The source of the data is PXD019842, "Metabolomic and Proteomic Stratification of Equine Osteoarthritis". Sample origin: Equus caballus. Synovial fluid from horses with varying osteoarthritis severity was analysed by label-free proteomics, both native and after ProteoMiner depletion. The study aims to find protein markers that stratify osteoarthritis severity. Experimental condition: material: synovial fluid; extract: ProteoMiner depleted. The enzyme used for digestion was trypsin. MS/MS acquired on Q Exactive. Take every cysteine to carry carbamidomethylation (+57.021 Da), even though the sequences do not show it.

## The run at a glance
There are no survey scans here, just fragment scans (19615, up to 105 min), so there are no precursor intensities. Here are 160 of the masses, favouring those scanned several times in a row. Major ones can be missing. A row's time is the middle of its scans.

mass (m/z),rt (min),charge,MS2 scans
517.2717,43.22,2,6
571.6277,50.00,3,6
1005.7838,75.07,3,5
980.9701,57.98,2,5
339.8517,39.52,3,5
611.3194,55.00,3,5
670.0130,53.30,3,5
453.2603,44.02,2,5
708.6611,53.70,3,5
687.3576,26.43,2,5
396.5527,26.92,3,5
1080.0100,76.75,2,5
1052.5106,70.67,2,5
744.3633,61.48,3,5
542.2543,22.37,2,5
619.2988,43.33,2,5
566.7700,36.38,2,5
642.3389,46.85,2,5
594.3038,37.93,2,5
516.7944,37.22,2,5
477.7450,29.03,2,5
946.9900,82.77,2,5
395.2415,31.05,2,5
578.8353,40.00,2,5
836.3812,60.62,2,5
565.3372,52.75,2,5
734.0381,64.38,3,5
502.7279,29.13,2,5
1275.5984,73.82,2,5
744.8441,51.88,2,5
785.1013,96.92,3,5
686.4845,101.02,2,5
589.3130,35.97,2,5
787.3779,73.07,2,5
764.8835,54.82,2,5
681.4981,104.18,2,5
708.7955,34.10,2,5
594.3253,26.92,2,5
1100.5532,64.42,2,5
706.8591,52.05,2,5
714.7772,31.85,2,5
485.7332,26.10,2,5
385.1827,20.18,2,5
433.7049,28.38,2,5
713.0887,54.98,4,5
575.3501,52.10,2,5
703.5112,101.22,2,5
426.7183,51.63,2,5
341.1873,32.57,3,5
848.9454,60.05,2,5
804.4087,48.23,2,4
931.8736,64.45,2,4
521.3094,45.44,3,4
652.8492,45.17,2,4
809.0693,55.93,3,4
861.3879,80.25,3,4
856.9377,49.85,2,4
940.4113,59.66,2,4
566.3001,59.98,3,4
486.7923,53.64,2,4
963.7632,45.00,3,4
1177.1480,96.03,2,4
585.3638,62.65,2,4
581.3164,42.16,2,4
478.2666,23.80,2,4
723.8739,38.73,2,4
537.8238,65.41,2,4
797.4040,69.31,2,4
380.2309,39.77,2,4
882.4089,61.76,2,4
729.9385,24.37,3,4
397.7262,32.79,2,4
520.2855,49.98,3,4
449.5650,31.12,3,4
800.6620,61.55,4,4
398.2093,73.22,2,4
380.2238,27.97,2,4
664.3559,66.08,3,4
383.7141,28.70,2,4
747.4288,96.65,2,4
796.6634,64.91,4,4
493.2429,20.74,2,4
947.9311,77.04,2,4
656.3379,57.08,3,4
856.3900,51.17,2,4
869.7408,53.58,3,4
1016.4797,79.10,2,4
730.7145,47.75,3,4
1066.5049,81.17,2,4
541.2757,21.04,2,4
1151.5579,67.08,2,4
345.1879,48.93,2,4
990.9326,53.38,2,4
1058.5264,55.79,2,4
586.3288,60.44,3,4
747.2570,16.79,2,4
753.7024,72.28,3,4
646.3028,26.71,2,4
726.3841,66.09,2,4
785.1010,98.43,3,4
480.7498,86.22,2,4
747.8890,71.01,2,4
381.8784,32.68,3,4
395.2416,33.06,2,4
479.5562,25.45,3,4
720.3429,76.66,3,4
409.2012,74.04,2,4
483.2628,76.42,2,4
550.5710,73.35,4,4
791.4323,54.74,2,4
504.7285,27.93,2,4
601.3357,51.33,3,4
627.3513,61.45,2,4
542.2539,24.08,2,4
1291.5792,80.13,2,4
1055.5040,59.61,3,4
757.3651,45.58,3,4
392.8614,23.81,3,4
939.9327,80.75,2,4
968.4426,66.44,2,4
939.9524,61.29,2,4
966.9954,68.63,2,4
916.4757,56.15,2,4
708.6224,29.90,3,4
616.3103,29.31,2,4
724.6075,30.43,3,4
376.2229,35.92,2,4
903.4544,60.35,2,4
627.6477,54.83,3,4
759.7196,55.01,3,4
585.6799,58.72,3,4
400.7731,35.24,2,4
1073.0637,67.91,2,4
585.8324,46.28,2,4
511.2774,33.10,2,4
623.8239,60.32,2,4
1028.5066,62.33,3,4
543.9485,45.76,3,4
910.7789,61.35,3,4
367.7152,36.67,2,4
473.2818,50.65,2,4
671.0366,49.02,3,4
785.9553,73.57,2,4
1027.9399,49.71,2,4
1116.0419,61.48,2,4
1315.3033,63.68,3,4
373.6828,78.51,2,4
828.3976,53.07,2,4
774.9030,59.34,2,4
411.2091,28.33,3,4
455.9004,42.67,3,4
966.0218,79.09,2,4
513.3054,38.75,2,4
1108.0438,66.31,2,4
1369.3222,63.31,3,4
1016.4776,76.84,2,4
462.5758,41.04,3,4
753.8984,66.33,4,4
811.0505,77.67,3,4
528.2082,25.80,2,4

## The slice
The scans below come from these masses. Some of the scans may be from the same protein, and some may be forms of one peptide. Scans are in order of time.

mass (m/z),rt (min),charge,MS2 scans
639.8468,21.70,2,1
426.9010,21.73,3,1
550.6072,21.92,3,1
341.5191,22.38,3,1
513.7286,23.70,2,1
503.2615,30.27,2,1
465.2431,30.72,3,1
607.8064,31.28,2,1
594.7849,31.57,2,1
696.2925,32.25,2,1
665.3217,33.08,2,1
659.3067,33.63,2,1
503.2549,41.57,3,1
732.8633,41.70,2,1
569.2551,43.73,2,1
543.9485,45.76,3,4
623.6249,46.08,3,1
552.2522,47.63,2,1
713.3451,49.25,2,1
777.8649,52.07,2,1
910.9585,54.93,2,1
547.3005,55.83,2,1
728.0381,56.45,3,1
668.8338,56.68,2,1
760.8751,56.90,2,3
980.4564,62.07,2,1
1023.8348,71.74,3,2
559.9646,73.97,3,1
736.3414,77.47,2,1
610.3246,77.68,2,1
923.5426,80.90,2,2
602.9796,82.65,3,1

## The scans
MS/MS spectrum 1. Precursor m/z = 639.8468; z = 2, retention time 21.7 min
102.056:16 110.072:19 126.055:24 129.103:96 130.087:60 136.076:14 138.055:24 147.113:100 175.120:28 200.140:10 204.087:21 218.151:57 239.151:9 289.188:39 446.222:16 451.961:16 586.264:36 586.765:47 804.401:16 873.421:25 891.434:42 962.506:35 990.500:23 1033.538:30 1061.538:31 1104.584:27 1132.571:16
Potential peptides:
1) VRQQYESVAAK, 99%
Peak annotations:
mz,ion
147.11,y1
218.15,y2
289.19,y3
804.40,b6
891.43,b7
446.22,b7++
990.50,b8
1061.54,b9
1132.57,b10
129.10,y1-H2O
130.09,y1-NH3
200.14,y2-H2O
239.15,b2-NH3
873.42,b7-H2O
962.51,a8
1033.54,a9
1104.58,a10
102.06,immonium E
136.08,immonium Y

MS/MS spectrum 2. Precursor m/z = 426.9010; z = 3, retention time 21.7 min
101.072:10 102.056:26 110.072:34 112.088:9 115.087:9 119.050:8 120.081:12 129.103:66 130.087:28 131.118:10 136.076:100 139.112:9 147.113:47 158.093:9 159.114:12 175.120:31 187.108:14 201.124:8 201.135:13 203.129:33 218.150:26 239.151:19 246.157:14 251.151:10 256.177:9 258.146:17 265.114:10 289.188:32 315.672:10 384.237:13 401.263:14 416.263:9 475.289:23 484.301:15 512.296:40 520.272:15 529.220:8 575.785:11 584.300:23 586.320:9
The same neutral mass as scan 1, at another charge and at about the same time. The peaks in common include that scan's y1, y2 and y3.
Potential peptides:
1) VRQQYESVAAK, 99%
Peak annotations:
mz,ion
147.11,y1
218.15,y2
289.19,y3
475.29,y5
256.18,b2
384.24,b3
512.30,b4
129.10,y1-H2O
130.09,y1-NH3
201.12,y2-NH3
586.32,y6-H2O
239.15,b2-NH3
484.30,a4
159.11,internal-SV-CO
187.11,internal-SV
258.15,internal-SVA
101.07,immonium Q
102.06,immonium E
112.09,immonium R-NH3
136.08,immonium Y

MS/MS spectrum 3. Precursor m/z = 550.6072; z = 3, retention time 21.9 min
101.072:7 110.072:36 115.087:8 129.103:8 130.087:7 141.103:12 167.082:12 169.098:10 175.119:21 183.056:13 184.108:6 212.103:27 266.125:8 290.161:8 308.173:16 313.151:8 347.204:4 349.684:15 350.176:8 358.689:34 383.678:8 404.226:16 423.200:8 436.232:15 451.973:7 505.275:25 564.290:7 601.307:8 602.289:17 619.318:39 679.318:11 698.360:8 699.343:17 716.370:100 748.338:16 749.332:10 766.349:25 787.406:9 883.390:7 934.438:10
Potential peptides:
1) GLHQQDSPAPNTGTAR, 99%
Peak annotations:
mz,ion
175.12,y1
347.20,y3
404.23,y4
505.28,y5
619.32,y6
716.37,y7
358.69,y7++
787.41,y8
308.17,b3
436.23,b4
564.29,b5
679.32,b6
766.35,b7
383.68,b7++
934.44,b9
601.31,y6-H2O
602.29,y6-NH3
698.36,y7-H2O
699.34,y7-NH3
349.68,y7-H2O++
350.18,y7-NH3++
290.16,b3-H2O
748.34,b7-H2O
423.20,b8-H2O++
141.10,internal-PA-CO
169.10,internal-PA
184.11,internal-PN-CO
212.10,internal-PN
266.13,internal-HQ
313.15,internal-PNT
101.07,immonium Q
110.07,immonium H

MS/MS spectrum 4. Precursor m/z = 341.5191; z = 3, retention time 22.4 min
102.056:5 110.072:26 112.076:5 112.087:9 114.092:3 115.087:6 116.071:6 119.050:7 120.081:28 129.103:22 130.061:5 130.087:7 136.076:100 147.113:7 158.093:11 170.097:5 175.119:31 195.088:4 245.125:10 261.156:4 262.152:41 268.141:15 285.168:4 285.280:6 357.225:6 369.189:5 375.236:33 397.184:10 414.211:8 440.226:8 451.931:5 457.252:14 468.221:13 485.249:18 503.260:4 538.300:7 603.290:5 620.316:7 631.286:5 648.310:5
Potential peptides:
1) QREAYLSR, 99%
Peak annotations:
mz,ion
175.12,y1
262.15,y2
375.24,y3
538.30,y4
285.17,b2
414.21,b3
485.25,b4
648.31,b5
158.09,y1-NH3
245.13,y2-NH3
357.23,y3-H2O
268.14,b2-NH3
397.18,b3-NH3
468.22,b4-NH3
631.29,b5-NH3
457.25,a4
620.32,a5
102.06,immonium E
112.09,immonium R-NH3
136.08,immonium Y

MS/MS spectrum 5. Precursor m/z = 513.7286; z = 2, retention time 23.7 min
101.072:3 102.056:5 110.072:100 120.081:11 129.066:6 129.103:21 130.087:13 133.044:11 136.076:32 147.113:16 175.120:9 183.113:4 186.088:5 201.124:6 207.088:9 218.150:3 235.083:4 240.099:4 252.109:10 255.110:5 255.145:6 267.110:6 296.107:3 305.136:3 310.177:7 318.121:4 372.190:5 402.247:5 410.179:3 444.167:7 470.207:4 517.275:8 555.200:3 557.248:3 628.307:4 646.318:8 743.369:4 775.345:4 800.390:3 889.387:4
Potential peptides:
1) HNASFCYK, 99%
Peak annotations:
mz,ion
147.11,y1
310.18,y2
470.21,y3
775.35,y6
889.39,y7
252.11,b2
410.18,b4
557.25,b5
129.10,y1-H2O
130.09,y1-NH3
235.08,b2-NH3
305.14,b3-H2O
186.09,internal-NA
110.07,immonium H
120.08,immonium F
133.04,immonium C(cam)
136.08,immonium Y

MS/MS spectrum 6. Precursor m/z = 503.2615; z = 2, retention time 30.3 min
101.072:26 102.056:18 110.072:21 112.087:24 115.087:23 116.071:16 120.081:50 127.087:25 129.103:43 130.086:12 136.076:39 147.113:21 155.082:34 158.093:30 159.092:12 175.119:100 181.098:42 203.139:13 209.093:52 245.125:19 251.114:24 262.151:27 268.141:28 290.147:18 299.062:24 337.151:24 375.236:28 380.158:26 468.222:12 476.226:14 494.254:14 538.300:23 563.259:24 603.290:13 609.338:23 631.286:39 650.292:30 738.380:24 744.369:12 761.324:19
Against scan 4, the neutral mass is about 17.03 Da lighter. Recurring here: that scan's y1, y2, y3 and y4. Moved by the same mass: that scan's b2 to 268.14, b4 to 468.22, b5 to 631.29.
Potential peptides:
1) [Gln->pyro-Glu]-QREAYLSR, 99%
Peak annotations:
mz,ion
175.12,y1
262.15,y2
375.24,y3
538.30,y4
609.34,y5
738.38,y6
268.14,b2
468.22,b4
631.29,b5
744.37,b6
158.09,y1-NH3
245.13,y2-NH3
251.11,b2-NH3
380.16,b3-NH3
603.29,a5
494.25,prec-H2O++
101.07,immonium Q
102.06,immonium E
112.09,immonium R-NH3
136.08,immonium Y

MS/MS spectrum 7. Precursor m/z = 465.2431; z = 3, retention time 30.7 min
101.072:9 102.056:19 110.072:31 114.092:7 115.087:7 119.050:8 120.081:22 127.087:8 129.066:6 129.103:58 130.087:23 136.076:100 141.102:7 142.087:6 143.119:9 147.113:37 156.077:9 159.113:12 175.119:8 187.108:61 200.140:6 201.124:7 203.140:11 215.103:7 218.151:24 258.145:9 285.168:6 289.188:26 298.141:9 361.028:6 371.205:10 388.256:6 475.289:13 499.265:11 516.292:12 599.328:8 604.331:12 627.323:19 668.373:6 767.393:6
Against scan 2, the neutral mass is about 115.03 Da heavier. The peaks in common include that scan's y1, y2, y3 and y5. Moved by the same mass: that scan's b2 to 371.21 (b3 here), b3 to 499.27 (b4 here), b4 to 627.32 (b5 here).
Potential peptides:
1) DVRQQYESVAAK, 99%
Peak annotations:
mz,ion
147.11,y1
218.15,y2
289.19,y3
388.26,y4
475.29,y5
604.33,y6
767.39,y7
215.10,b2
371.21,b3
499.27,b4
627.32,b5
129.10,y1-H2O
130.09,y1-NH3
200.14,y2-H2O
201.12,y2-NH3
187.11,a2
599.33,a5
258.15,internal-SVA
285.17,internal-RQ
101.07,immonium Q
102.06,immonium E
136.08,immonium Y

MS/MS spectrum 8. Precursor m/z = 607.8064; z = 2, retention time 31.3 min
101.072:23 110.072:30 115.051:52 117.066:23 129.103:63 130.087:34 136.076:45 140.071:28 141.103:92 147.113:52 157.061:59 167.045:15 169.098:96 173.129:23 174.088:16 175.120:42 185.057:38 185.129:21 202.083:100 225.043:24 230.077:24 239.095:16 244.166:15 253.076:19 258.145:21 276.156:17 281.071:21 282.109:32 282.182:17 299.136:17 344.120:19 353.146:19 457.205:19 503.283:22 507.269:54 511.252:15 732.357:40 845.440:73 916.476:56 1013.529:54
Potential peptides:
1) SNPALNDNLEK, 99%
Peak annotations:
mz,ion
147.11,y1
276.16,y2
503.28,y4
732.36,y6
845.44,y7
916.48,y8
1013.53,y9
507.27,y9++
202.08,b2
299.14,b3
129.10,y1-H2O
130.09,y1-NH3
258.15,y2-H2O
185.06,b2-NH3
282.11,b3-NH3
353.15,b4-NH3
174.09,a2
141.10,internal-PA-CO
169.10,internal-PA
185.13,internal-AL
230.08,internal-ND
282.18,internal-PAL
344.12,internal-NDN
457.21,internal-LNDN
511.25,internal-PALND

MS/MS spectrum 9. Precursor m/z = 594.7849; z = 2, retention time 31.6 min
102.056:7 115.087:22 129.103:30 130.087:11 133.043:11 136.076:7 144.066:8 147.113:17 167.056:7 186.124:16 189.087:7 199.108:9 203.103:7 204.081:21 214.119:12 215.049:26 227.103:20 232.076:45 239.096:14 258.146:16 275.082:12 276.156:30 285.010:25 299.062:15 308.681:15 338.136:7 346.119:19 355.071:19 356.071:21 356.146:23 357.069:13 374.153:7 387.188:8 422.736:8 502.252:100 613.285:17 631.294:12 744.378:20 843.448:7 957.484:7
Potential peptides:
1) ACNVLEPEEK, 99%
Peak annotations:
mz,ion
147.11,y1
276.16,y2
502.25,y4
631.29,y5
744.38,y6
843.45,y7
957.48,y8
232.08,b2
346.12,b3
129.10,y1-H2O
130.09,y1-NH3
258.15,y2-H2O
387.19,y3-H2O
613.29,y5-H2O
204.08,a2
186.12,internal-NV-CO
199.11,internal-EP-CO
214.12,internal-NV
227.10,internal-EP
275.08,internal-CN
338.14,internal-EPE-H2O
356.15,internal-EPE
374.15,internal-CNV
102.06,immonium E
133.04,immonium C(cam)

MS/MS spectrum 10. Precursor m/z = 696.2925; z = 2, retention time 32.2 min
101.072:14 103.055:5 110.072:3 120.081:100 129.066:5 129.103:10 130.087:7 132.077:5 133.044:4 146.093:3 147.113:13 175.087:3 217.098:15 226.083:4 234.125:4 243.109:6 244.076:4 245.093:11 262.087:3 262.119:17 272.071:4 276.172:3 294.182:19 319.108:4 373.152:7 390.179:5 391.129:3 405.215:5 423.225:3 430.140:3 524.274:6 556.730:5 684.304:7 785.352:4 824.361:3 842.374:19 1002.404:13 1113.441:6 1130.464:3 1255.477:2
Potential peptides:
1) FNQCGTCTEFK, 99%
Peak annotations:
mz,ion
147.11,y1
294.18,y2
423.23,y3
524.27,y4
684.30,y5
785.35,y6
842.37,y7
1002.40,y8
1130.46,y9
262.12,b2
390.18,b3
129.10,y1-H2O
130.09,y1-NH3
276.17,y2-H2O
405.22,y3-H2O
824.36,y7-H2O
1113.44,y9-NH3
556.73,y9-H2O++
245.09,b2-NH3
373.15,b3-NH3
234.13,a2
243.11,internal-NQ
244.08,internal-TC-H2O
262.09,internal-TC
319.11,internal-CGT
391.13,internal-CTE
101.07,immonium Q
120.08,immonium F
133.04,immonium C(cam)

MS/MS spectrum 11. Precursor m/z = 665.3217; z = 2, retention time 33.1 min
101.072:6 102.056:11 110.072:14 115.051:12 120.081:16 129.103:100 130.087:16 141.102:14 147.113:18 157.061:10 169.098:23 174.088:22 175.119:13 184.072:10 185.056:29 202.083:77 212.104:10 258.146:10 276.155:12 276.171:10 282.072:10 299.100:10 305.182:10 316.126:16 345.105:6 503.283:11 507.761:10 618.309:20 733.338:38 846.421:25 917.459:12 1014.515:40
Against scan 8, the neutral mass is about 115.03 Da heavier. Recurring here: scan 8's y1, y2 and y4.
Potential peptides:
1) NSNPALN[Deamidated]DNLEK, 98%
Peak annotations:
mz,ion
147.11,y1
276.16,y2
503.28,y4
618.31,y5
733.34,y6
846.42,y7
917.46,y8
1014.52,y9
507.76,y9++
202.08,b2
316.13,b3
129.10,y1-H2O
130.09,y1-NH3
258.15,y2-H2O
184.07,b2-H2O
185.06,b2-NH3
299.10,b3-NH3
174.09,a2
141.10,internal-PA-CO
169.10,internal-PA
212.10,internal-NP
345.11,internal-N[Deamidated]DN
102.06,immonium E

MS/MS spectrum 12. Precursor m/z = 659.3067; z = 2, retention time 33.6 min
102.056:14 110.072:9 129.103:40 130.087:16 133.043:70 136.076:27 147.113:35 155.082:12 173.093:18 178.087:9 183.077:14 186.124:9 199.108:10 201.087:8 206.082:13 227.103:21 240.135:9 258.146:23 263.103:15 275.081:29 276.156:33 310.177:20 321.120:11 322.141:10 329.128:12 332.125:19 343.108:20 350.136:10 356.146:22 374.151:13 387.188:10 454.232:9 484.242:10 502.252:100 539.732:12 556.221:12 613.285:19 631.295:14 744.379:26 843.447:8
Relative to scan 9, this peptide measures about 129.04 Da heavier. Recurring here: that scan's y1, y2, y4, y5, y6 and y7.
Potential peptides:
1) EACNVLEPEEK, 99%
Peak annotations:
mz,ion
147.11,y1
276.16,y2
502.25,y4
631.30,y5
744.38,y6
843.45,y7
201.09,b2
129.10,y1-H2O
130.09,y1-NH3
258.15,y2-H2O
387.19,y3-H2O
484.24,y4-H2O
613.29,y5-H2O
183.08,b2-H2O
343.11,b3-H2O
556.22,b5-H2O
102.06,a1
173.09,a2
199.11,internal-EP-CO
227.10,internal-EP
275.08,internal-CN
356.15,internal-EPE
374.15,internal-CNV
133.04,immonium C(cam)

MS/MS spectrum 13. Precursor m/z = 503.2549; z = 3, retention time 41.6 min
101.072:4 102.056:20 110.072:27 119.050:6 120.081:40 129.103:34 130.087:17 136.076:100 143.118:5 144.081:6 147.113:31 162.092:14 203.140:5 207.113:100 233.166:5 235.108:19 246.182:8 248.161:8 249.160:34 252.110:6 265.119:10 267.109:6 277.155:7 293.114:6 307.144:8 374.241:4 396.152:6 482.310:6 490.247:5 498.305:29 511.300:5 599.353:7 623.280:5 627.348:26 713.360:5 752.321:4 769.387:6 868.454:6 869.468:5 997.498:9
Potential peptides:
1) SFLYEQEEHVVK, 99%
Peak annotations:
mz,ion
147.11,y1
246.18,y2
482.31,y4
868.45,y7
997.50,y8
235.11,b2
129.10,y1-H2O
130.09,y1-NH3
490.25,y8-H2O++
623.28,b10-NH3++
207.11,a2
249.16,internal-LY-CO
265.12,internal-YE-CO
267.11,internal-EH
277.16,internal-LY
293.11,internal-YE
396.15,internal-EEH
101.07,immonium Q
102.06,immonium E
110.07,immonium H
120.08,immonium F
136.08,immonium Y

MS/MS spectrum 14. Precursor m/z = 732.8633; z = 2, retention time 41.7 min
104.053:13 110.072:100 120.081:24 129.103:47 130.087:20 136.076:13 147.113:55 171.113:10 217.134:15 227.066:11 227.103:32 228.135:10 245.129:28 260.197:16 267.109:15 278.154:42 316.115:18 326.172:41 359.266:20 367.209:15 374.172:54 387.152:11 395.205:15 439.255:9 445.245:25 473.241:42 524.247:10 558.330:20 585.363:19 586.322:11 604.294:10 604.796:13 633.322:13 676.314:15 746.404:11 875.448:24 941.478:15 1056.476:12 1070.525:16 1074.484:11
Potential peptides:
1) SGIHETTFNSIMK, 99%
Peak annotations:
mz,ion
147.11,y1
278.15,y2
941.48,y8
1070.53,y9
604.29,y10++
395.21,b4
524.25,b5
1074.48,b10
129.10,y1-H2O
130.09,y1-NH3
1056.48,b10-H2O
367.21,a4
104.05,immonium M
110.07,immonium H
120.08,immonium F
604.80,y10++ isotope

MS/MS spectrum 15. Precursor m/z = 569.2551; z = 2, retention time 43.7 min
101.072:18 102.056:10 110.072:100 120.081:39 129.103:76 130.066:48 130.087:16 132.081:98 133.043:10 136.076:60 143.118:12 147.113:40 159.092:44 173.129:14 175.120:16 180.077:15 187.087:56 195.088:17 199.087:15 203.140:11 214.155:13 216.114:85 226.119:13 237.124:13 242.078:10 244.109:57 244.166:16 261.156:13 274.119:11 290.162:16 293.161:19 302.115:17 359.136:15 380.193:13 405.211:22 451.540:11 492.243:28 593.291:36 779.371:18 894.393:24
Potential peptides:
1) GWDWTSGSNK, 99%
Peak annotations:
mz,ion
147.11,y1
261.16,y2
405.21,y4
492.24,y5
593.29,y6
779.37,y7
894.39,y8
244.11,b2
359.14,b3
129.10,y1-H2O
130.09,y1-NH3
216.11,a2
159.09,immonium W

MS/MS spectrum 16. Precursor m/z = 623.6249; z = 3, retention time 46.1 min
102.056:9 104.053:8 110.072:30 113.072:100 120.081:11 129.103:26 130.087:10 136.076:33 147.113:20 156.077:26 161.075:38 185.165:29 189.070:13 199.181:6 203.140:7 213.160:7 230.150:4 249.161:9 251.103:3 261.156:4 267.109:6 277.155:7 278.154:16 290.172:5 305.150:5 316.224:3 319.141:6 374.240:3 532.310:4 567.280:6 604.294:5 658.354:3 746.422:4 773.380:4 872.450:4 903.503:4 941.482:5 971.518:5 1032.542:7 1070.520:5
Compared with scan 14, this peptide measures about 404.14 Da heavier. Recurring here: that scan's y1, y2, y8, y9 and y10++.
Potential peptides:
1) GMESSGIHETTFNSIMK, 90%
Peak annotations:
mz,ion
147.11,y1
278.15,y2
941.48,y8
1070.52,y9
604.29,y10++
189.07,b2
129.10,y1-H2O
130.09,y1-NH3
161.08,a2
102.06,immonium E
104.05,immonium M
110.07,immonium H
120.08,immonium F

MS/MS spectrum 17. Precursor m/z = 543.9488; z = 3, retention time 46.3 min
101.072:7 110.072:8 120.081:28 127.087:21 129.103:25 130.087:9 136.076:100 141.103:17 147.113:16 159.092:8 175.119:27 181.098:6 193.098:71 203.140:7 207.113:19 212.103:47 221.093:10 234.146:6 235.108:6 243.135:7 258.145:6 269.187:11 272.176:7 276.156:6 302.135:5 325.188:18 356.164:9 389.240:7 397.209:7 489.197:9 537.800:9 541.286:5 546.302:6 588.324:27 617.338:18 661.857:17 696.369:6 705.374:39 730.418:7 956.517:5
Potential peptides:
1) GYSFTTTAEREIVR, 90%
Peak annotations:
mz,ion
175.12,y1
537.80,y9++
588.32,y10++
661.86,y11++
705.37,y12++
221.09,b2
956.52,y8-NH3
696.37,y12-H2O++
193.10,a2
207.11,internal-SF-CO
235.11,internal-SF
243.14,internal-EI
302.14,internal-TAE
120.08,immonium F
136.08,immonium Y

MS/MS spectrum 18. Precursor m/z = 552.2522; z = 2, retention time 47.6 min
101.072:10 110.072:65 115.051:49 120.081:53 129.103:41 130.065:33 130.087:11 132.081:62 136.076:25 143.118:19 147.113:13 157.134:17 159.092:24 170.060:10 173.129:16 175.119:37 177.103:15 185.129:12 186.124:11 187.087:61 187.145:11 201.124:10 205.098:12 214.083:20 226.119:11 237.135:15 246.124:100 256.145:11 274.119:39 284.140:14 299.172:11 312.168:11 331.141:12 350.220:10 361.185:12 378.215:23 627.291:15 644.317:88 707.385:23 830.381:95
Potential peptides:
1) SWGEPWGER, 98%
Peak annotations:
mz,ion
175.12,y1
361.19,y3
644.32,y5
830.38,y7
274.12,b2
331.14,b3
627.29,y5-NH3
246.12,a2
159.09,immonium W

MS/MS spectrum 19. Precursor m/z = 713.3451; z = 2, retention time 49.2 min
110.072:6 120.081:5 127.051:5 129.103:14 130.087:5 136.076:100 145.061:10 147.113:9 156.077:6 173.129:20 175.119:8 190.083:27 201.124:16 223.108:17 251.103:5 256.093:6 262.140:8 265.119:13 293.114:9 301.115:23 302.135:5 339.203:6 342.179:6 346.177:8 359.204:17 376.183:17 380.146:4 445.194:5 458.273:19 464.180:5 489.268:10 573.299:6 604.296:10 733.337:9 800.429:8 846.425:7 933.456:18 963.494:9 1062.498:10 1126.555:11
Potential peptides:
1) LSYESLEDINDK, 99%
Peak annotations:
mz,ion
147.11,y1
262.14,y2
376.18,y3
489.27,y4
604.30,y5
733.34,y6
846.43,y7
933.46,y8
1062.50,y9
201.12,b2
129.10,y1-H2O
130.09,y1-NH3
346.18,b3-H2O
173.13,a2
223.11,internal-SY-CO
251.10,internal-SY
265.12,internal-YE-CO
293.11,internal-YE
380.15,internal-SYE
445.19,internal-SLED
136.08,immonium Y

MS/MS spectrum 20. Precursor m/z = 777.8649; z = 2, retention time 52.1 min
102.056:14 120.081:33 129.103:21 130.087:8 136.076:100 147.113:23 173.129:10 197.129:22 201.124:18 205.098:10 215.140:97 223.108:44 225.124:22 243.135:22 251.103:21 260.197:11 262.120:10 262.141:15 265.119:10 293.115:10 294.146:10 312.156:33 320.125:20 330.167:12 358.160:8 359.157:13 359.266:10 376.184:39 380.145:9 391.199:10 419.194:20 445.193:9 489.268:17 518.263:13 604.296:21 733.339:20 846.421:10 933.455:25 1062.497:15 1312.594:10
Against scan 19, the neutral mass is about 129.04 Da heavier. The peaks in common include that scan's y2, y3, y4, y5, y6, y7, y8 and y9. Moved by the same mass: that scan's b2 to 330.17 (b3 here).
Potential peptides:
1) ELSYESLEDINDK, 99%
Peak annotations:
mz,ion
147.11,y1
262.14,y2
376.18,y3
489.27,y4
604.30,y5
733.34,y6
846.42,y7
933.46,y8
1062.50,y9
1312.59,y11
243.14,b2
330.17,b3
129.10,y1-H2O
130.09,y1-NH3
359.16,y3-NH3
225.12,b2-H2O
312.16,b3-H2O
102.06,a1
215.14,a2
173.13,internal-LS-CO
201.12,internal-LS
223.11,internal-SY-CO
251.10,internal-SY
265.12,internal-YE-CO
293.12,internal-YE
358.16,internal-LED
380.15,internal-SYE
445.19,internal-SLED
136.08,immonium Y

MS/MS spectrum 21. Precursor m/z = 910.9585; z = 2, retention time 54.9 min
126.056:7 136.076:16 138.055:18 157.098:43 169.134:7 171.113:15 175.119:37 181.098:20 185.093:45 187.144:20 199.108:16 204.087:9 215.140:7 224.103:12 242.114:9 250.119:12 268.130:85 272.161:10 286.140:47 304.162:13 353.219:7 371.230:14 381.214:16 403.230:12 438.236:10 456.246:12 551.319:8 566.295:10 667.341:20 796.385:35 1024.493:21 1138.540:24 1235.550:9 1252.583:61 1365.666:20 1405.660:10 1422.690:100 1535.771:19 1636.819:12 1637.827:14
Potential peptides:
1) SPTIGLNNLDETYVER, 99%
Peak annotations:
mz,ion
175.12,y1
304.16,y2
403.23,y3
566.30,y4
667.34,y5
796.39,y6
1024.49,y8
1138.54,y9
1252.58,y10
1365.67,y11
1422.69,y12
1535.77,y13
1636.82,y14
185.09,b2
286.14,b3
456.25,b5
1235.55,y10-NH3
1405.66,y12-NH3
268.13,b3-H2O
381.21,b4-H2O
438.24,b5-H2O
551.32,b6-H2O
157.10,a2
171.11,internal-IG
181.10,internal-PT-H2O
187.14,internal-TI-CO
199.11,internal-PT
215.14,internal-TI
272.16,internal-TIG
136.08,immonium Y
1637.83,y14 isotope

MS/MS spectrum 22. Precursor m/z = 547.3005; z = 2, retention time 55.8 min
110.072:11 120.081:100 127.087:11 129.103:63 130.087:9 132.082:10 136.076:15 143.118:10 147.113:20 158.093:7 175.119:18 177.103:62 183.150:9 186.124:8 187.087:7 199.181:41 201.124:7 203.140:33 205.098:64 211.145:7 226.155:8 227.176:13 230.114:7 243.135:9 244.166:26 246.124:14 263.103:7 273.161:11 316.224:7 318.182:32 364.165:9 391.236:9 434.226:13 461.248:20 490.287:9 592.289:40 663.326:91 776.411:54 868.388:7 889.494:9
Potential peptides:
1) GFLLAMTQGR, 90%
Peak annotations:
mz,ion
175.12,y1
461.25,y4
592.29,y5
663.33,y6
776.41,y7
889.49,y8
205.10,b2
318.18,b3
158.09,y1-NH3
187.09,b2-H2O
177.10,a2
199.18,internal-LL-CO
227.18,internal-LL
230.11,internal-TQ
120.08,immonium F

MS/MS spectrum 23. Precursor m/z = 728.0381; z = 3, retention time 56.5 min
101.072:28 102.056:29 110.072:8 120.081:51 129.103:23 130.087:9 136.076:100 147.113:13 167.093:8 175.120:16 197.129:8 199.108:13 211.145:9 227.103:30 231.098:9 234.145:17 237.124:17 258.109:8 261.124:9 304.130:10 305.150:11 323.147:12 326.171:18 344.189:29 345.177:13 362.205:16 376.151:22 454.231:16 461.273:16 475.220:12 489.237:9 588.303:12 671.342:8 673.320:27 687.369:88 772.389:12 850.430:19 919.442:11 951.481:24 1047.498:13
Potential peptides:
1) LPYDVTTEQALTYPEVQSK, 99%
Peak annotations:
mz,ion
147.11,y1
234.15,y2
362.21,y3
461.27,y4
687.37,y6
344.19,y6++
850.43,y7
951.48,y8
211.15,b2
489.24,b4
588.30,b5
919.44,b8
1047.50,b9
129.10,y1-H2O
130.09,y1-NH3
345.18,y3-NH3
671.34,b6-H2O
772.39,b7-H2O
199.11,internal-PE-CO
227.10,internal-PE
231.10,internal-TE
258.11,internal-EQ
261.12,internal-PY
326.17,internal-PEV
376.15,internal-PYD
454.23,internal-PEVQ
475.22,internal-PYDV
101.07,immonium Q
102.06,immonium E
136.08,immonium Y

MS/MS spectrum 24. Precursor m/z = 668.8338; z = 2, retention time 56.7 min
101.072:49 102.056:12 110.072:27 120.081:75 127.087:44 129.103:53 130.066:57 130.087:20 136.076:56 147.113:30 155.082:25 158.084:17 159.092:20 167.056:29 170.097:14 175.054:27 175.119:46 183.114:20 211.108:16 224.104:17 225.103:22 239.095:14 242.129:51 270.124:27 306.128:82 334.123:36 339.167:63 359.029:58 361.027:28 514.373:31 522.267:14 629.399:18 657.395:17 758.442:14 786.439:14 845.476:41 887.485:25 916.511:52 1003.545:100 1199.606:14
Potential peptides:
1) M[Oxidation]WSASEDLLLR, 98%
Peak annotations:
mz,ion
175.12,y1
514.37,y4
629.40,y5
758.44,y6
845.48,y7
916.51,y8
1003.55,y9
334.12,b2
270.12,b2-CH4SO
306.13,a2
102.06,immonium E
159.09,immonium W

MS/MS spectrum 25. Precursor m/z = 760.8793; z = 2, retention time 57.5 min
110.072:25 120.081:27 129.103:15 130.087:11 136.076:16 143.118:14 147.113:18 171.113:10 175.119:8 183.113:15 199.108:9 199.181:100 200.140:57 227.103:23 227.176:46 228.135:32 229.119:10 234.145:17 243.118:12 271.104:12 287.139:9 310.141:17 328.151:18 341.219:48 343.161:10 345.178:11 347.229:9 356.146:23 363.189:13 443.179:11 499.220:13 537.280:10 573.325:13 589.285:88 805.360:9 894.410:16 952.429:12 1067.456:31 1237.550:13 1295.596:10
Potential peptides:
1) LINIDFTDPEESK, 99%
Peak annotations:
mz,ion
147.11,y1
234.15,y2
363.19,y3
589.29,y5
805.36,y7
952.43,y8
1067.46,y9
227.18,b2
341.22,b3
129.10,y1-H2O
130.09,y1-NH3
345.18,y3-H2O
199.18,a2
199.11,internal-PE-CO
200.14,internal-IN-CO
227.10,internal-PE
228.14,internal-IN
229.12,internal-ID
343.16,internal-NID
356.15,internal-PEE
443.18,internal-TDPE
120.08,immonium F

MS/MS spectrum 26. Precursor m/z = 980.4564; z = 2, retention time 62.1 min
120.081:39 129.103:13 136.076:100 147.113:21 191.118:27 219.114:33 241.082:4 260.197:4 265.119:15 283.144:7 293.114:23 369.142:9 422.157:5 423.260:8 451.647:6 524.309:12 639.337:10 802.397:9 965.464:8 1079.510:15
Potential peptides:
1) AFYEEQINYYDTYIK, 99%
Peak annotations:
mz,ion
147.11,y1
260.20,y2
423.26,y3
524.31,y4
639.34,y5
802.40,y6
965.46,y7
1079.51,y8
219.11,b2
129.10,y1-H2O
191.12,a2
265.12,internal-TY
293.11,internal-YE
422.16,internal-YEE
120.08,immonium F
136.08,immonium Y

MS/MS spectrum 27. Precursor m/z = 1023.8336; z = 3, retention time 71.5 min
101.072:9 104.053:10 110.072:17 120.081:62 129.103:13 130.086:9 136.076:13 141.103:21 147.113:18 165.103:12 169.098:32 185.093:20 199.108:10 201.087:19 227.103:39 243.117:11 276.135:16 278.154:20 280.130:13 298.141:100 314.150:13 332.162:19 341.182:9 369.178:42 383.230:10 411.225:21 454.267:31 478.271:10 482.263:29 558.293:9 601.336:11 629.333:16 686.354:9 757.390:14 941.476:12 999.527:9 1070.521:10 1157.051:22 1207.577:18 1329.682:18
Compared with scan 16, the neutral mass is about 1200.63 Da heavier. Shared peaks include that scan's y1, y2 and y9.
Potential peptides:
1) APEALFQPSFLGMESSGIHETTFNSIMK, 90%
Peak annotations:
mz,ion
147.11,y1
278.15,y2
478.27,y4
1070.52,y9
1207.58,y10
1157.05,y21++
169.10,b2
298.14,b3
369.18,b4
482.26,b5
629.33,b6
757.39,b7
941.48,b9
129.10,y1-H2O
130.09,y1-NH3
280.13,b3-H2O
141.10,a2
341.18,a4
454.27,a5
601.34,a6
185.09,internal-PS
199.11,internal-PE-CO
201.09,internal-EA
227.10,internal-PE
276.14,internal-FQ
314.15,internal-PSF-H2O
332.16,internal-PSF
411.23,internal-PEAL
558.29,internal-PEALF
686.35,internal-PEALFQ
101.07,immonium Q
104.05,immonium M
110.07,immonium H
120.08,immonium F

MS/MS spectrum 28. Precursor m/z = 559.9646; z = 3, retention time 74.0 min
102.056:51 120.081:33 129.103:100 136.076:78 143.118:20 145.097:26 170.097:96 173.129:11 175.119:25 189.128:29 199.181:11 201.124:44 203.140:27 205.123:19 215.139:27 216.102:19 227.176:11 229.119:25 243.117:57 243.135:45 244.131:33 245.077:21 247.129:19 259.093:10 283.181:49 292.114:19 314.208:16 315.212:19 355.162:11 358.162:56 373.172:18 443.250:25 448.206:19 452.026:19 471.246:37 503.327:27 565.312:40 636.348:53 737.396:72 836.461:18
Potential peptides:
1) IEDIIEEVTANYIR, 99%
Peak annotations:
mz,ion
175.12,y1
565.31,y4
636.35,y5
737.40,y6
836.46,y7
243.14,b2
358.16,b3
471.25,b4
215.14,a2
443.25,a4
102.06,immonium E
136.08,immonium Y

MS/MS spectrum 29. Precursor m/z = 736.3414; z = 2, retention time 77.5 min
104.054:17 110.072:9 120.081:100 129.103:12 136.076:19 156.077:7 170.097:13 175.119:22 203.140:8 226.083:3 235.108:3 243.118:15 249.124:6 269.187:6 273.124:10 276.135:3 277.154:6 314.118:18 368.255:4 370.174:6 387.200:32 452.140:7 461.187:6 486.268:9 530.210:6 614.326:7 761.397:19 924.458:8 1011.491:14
Potential peptides:
1) [Gln->pyro-Glu]-QAMFSYFQVPDR, 99%
Peak annotations:
mz,ion
175.12,y1
387.20,y3
486.27,y4
614.33,y5
761.40,y6
924.46,y7
1011.49,y8
314.12,b3
461.19,b4
273.12,y2-NH3
370.17,y3-NH3
530.21,b5-H2O
235.11,internal-FS
276.14,internal-FQ
104.05,immonium M
120.08,immonium F
136.08,immonium Y

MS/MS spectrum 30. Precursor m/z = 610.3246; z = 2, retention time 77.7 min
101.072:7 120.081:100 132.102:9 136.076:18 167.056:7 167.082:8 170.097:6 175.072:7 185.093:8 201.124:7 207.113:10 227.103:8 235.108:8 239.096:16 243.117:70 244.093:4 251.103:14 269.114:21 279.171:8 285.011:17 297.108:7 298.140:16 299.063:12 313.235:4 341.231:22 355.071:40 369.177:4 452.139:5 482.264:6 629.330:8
Relative to scan 27, the neutral mass is about 1849.84 Da lighter. Recurring here: scan 27's b3, b4, b5 and b6.
Potential peptides:
1) APEALFQPSFL, 90%
Peak annotations:
mz,ion
132.10,y1
279.17,y2
298.14,b3
369.18,b4
482.26,b5
629.33,b6
101.07,immonium Q
120.08,immonium F

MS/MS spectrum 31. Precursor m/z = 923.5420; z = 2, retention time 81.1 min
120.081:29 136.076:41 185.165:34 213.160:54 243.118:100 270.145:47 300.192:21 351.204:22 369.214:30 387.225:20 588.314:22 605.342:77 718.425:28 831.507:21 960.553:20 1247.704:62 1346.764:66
Potential peptides:
1) VLSSIVSSLELLPYGLR, 99%
Peak annotations:
mz,ion
605.34,y5
718.43,y6
831.51,y7
960.55,y8
1247.70,y11
1346.76,y12
213.16,b2
300.19,b3
387.23,b4
588.31,y5-NH3
369.21,b4-H2O
185.17,a2
136.08,immonium Y

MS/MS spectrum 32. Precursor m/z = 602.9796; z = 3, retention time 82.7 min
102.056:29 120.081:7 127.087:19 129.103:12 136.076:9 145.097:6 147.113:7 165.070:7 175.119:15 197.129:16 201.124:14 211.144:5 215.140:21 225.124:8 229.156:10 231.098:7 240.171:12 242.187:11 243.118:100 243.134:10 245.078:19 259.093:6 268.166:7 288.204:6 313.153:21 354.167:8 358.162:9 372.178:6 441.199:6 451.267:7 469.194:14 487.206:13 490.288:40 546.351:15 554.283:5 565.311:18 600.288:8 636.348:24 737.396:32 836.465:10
Compared with scan 28, this peptide measures about 129.04 Da heavier. Shared peaks include that scan's y1, y4, y5, y6 and y7. Moved by the same mass: that scan's b2 to 372.18 (b3 here), b3 to 487.21 (b4 here), b4 to 600.29 (b5 here).
Potential peptides:
1) EIEDIIEEVTANYIR, 99%
Peak annotations:
mz,ion
175.12,y1
288.20,y2
451.27,y3
565.31,y4
636.35,y5
737.40,y6
836.47,y7
243.13,b2
372.18,b3
487.21,b4
600.29,b5
225.12,b2-H2O
354.17,b3-H2O
469.19,b4-H2O
102.06,a1
215.14,a2
358.16,internal-IED
136.08,immonium Y

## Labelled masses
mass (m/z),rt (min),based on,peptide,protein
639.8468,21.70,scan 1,VRQQYESVAAK,VIM
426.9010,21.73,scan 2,VRQQYESVAAK,VIM
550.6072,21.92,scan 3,GLHQQDSPAPNTGTAR,Complement C5 (A0A9L0RMF3)
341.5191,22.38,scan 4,QREAYLSR,IQGAP2
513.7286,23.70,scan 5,HNASFCYK,SORD
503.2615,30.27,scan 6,[Gln->pyro-Glu]-QREAYLSR,IQGAP2
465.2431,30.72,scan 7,DVRQQYESVAAK,VIM
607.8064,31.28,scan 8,SNPALNDNLEK,CLIC1
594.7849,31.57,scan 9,ACNVLEPEEK,IQGAP2
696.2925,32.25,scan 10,FNQCGTCTEFK,CTSZ
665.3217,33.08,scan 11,NSNPALN[Deamidated]DNLEK,CLIC1
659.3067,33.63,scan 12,EACNVLEPEEK,IQGAP2
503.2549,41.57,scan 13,SFLYEQEEHVVK,IQGAP2
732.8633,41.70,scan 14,SGIHETTFNSIMK,a variant or close relative of ACTB
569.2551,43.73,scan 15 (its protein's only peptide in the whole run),GWDWTSGSNK,FOLR2 (rests on one peptide)
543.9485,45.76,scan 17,GYSFTTTAEREIVR,ACTB
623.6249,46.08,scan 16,GMESSGIHETTFNSIMK,a variant or close relative of ACTB
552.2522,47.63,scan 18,SWGEPWGER,CTSZ
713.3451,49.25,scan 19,LSYESLEDINDK,Complement C5 (A0A9L0RMF3)
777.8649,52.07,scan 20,ELSYESLEDINDK,Complement C5 (A0A9L0RMF3)
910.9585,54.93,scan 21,SPTIGLNNLDETYVER,IQGAP2
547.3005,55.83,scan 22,GFLLAMTQGR,NAGK
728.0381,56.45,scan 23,LPYDVTTEQALTYPEVQSK,IQGAP2
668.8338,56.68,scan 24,M[Oxidation]WSASEDLLLR,IQGAP2
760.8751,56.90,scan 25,LINIDFTDPEESK,PREP
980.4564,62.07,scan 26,AFYEEQINYYDTYIK,IQGAP2
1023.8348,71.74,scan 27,APEALFQPSFLGMESSGIHETTFNSIMK,a variant or close relative of ACTB
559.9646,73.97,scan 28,IEDIIEEVTANYIR,IQGAP2
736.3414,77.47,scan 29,[Gln->pyro-Glu]-QAMFSYFQVPDR,NAGK
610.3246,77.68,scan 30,APEALFQPSFL,a variant or close relative of ACTB
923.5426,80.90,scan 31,VLSSIVSSLELLPYGLR,IQGAP2
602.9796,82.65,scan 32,EIEDIIEEVTANYIR,IQGAP2

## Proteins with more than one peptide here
- Scans 1, 2 and 7: 2 peptides of Vimentin (VIM, F7B5C4). These scans cover residues 271-282 of its 471 residues.
- Scans 3, 19 and 20: 3 peptides of Complement C5 (C5, A0A9L0RMF3). These scans cover residues 309-321 and 1231-1246 of its 1679 residues.
- Scans 4, 6, 9, 12, 13, 21, 23, 24, 26, 28, 31 and 32: 11 peptides of IQ motif containing GTPase activating protein 2 (IQGAP2, F6V6L8). These scans cover residues 394-409, 638-652, 655-665, 684-695, 705-712, 1024-1042, 1057-1073, 1180-1190 and 1432-1446 of its 1574 residues.
- Scans 8 and 11: 2 peptides of Chloride intracellular channel protein 1 (CLIC1, F6ZHQ5). These scans cover residues 120-131 of its 253 residues.
- Scans 10 and 18: 2 peptides of Cathepsin Z (CTSZ, A0A3Q2GZB6). These scans cover residues 166-176 and 261-269 of its 302 residues.
- Scans 14, 16, 17, 27 and 30: 5 peptides of Actin, cytoplasmic 1 (ACTB, P60708) or of its close relatives.
- Scans 22 and 29: 2 peptides of N-acetyl-D-glucosamine kinase (NAGK, A0A9L0R9Y8). These scans cover residues 232-243 and 328-337 of its 390 residues.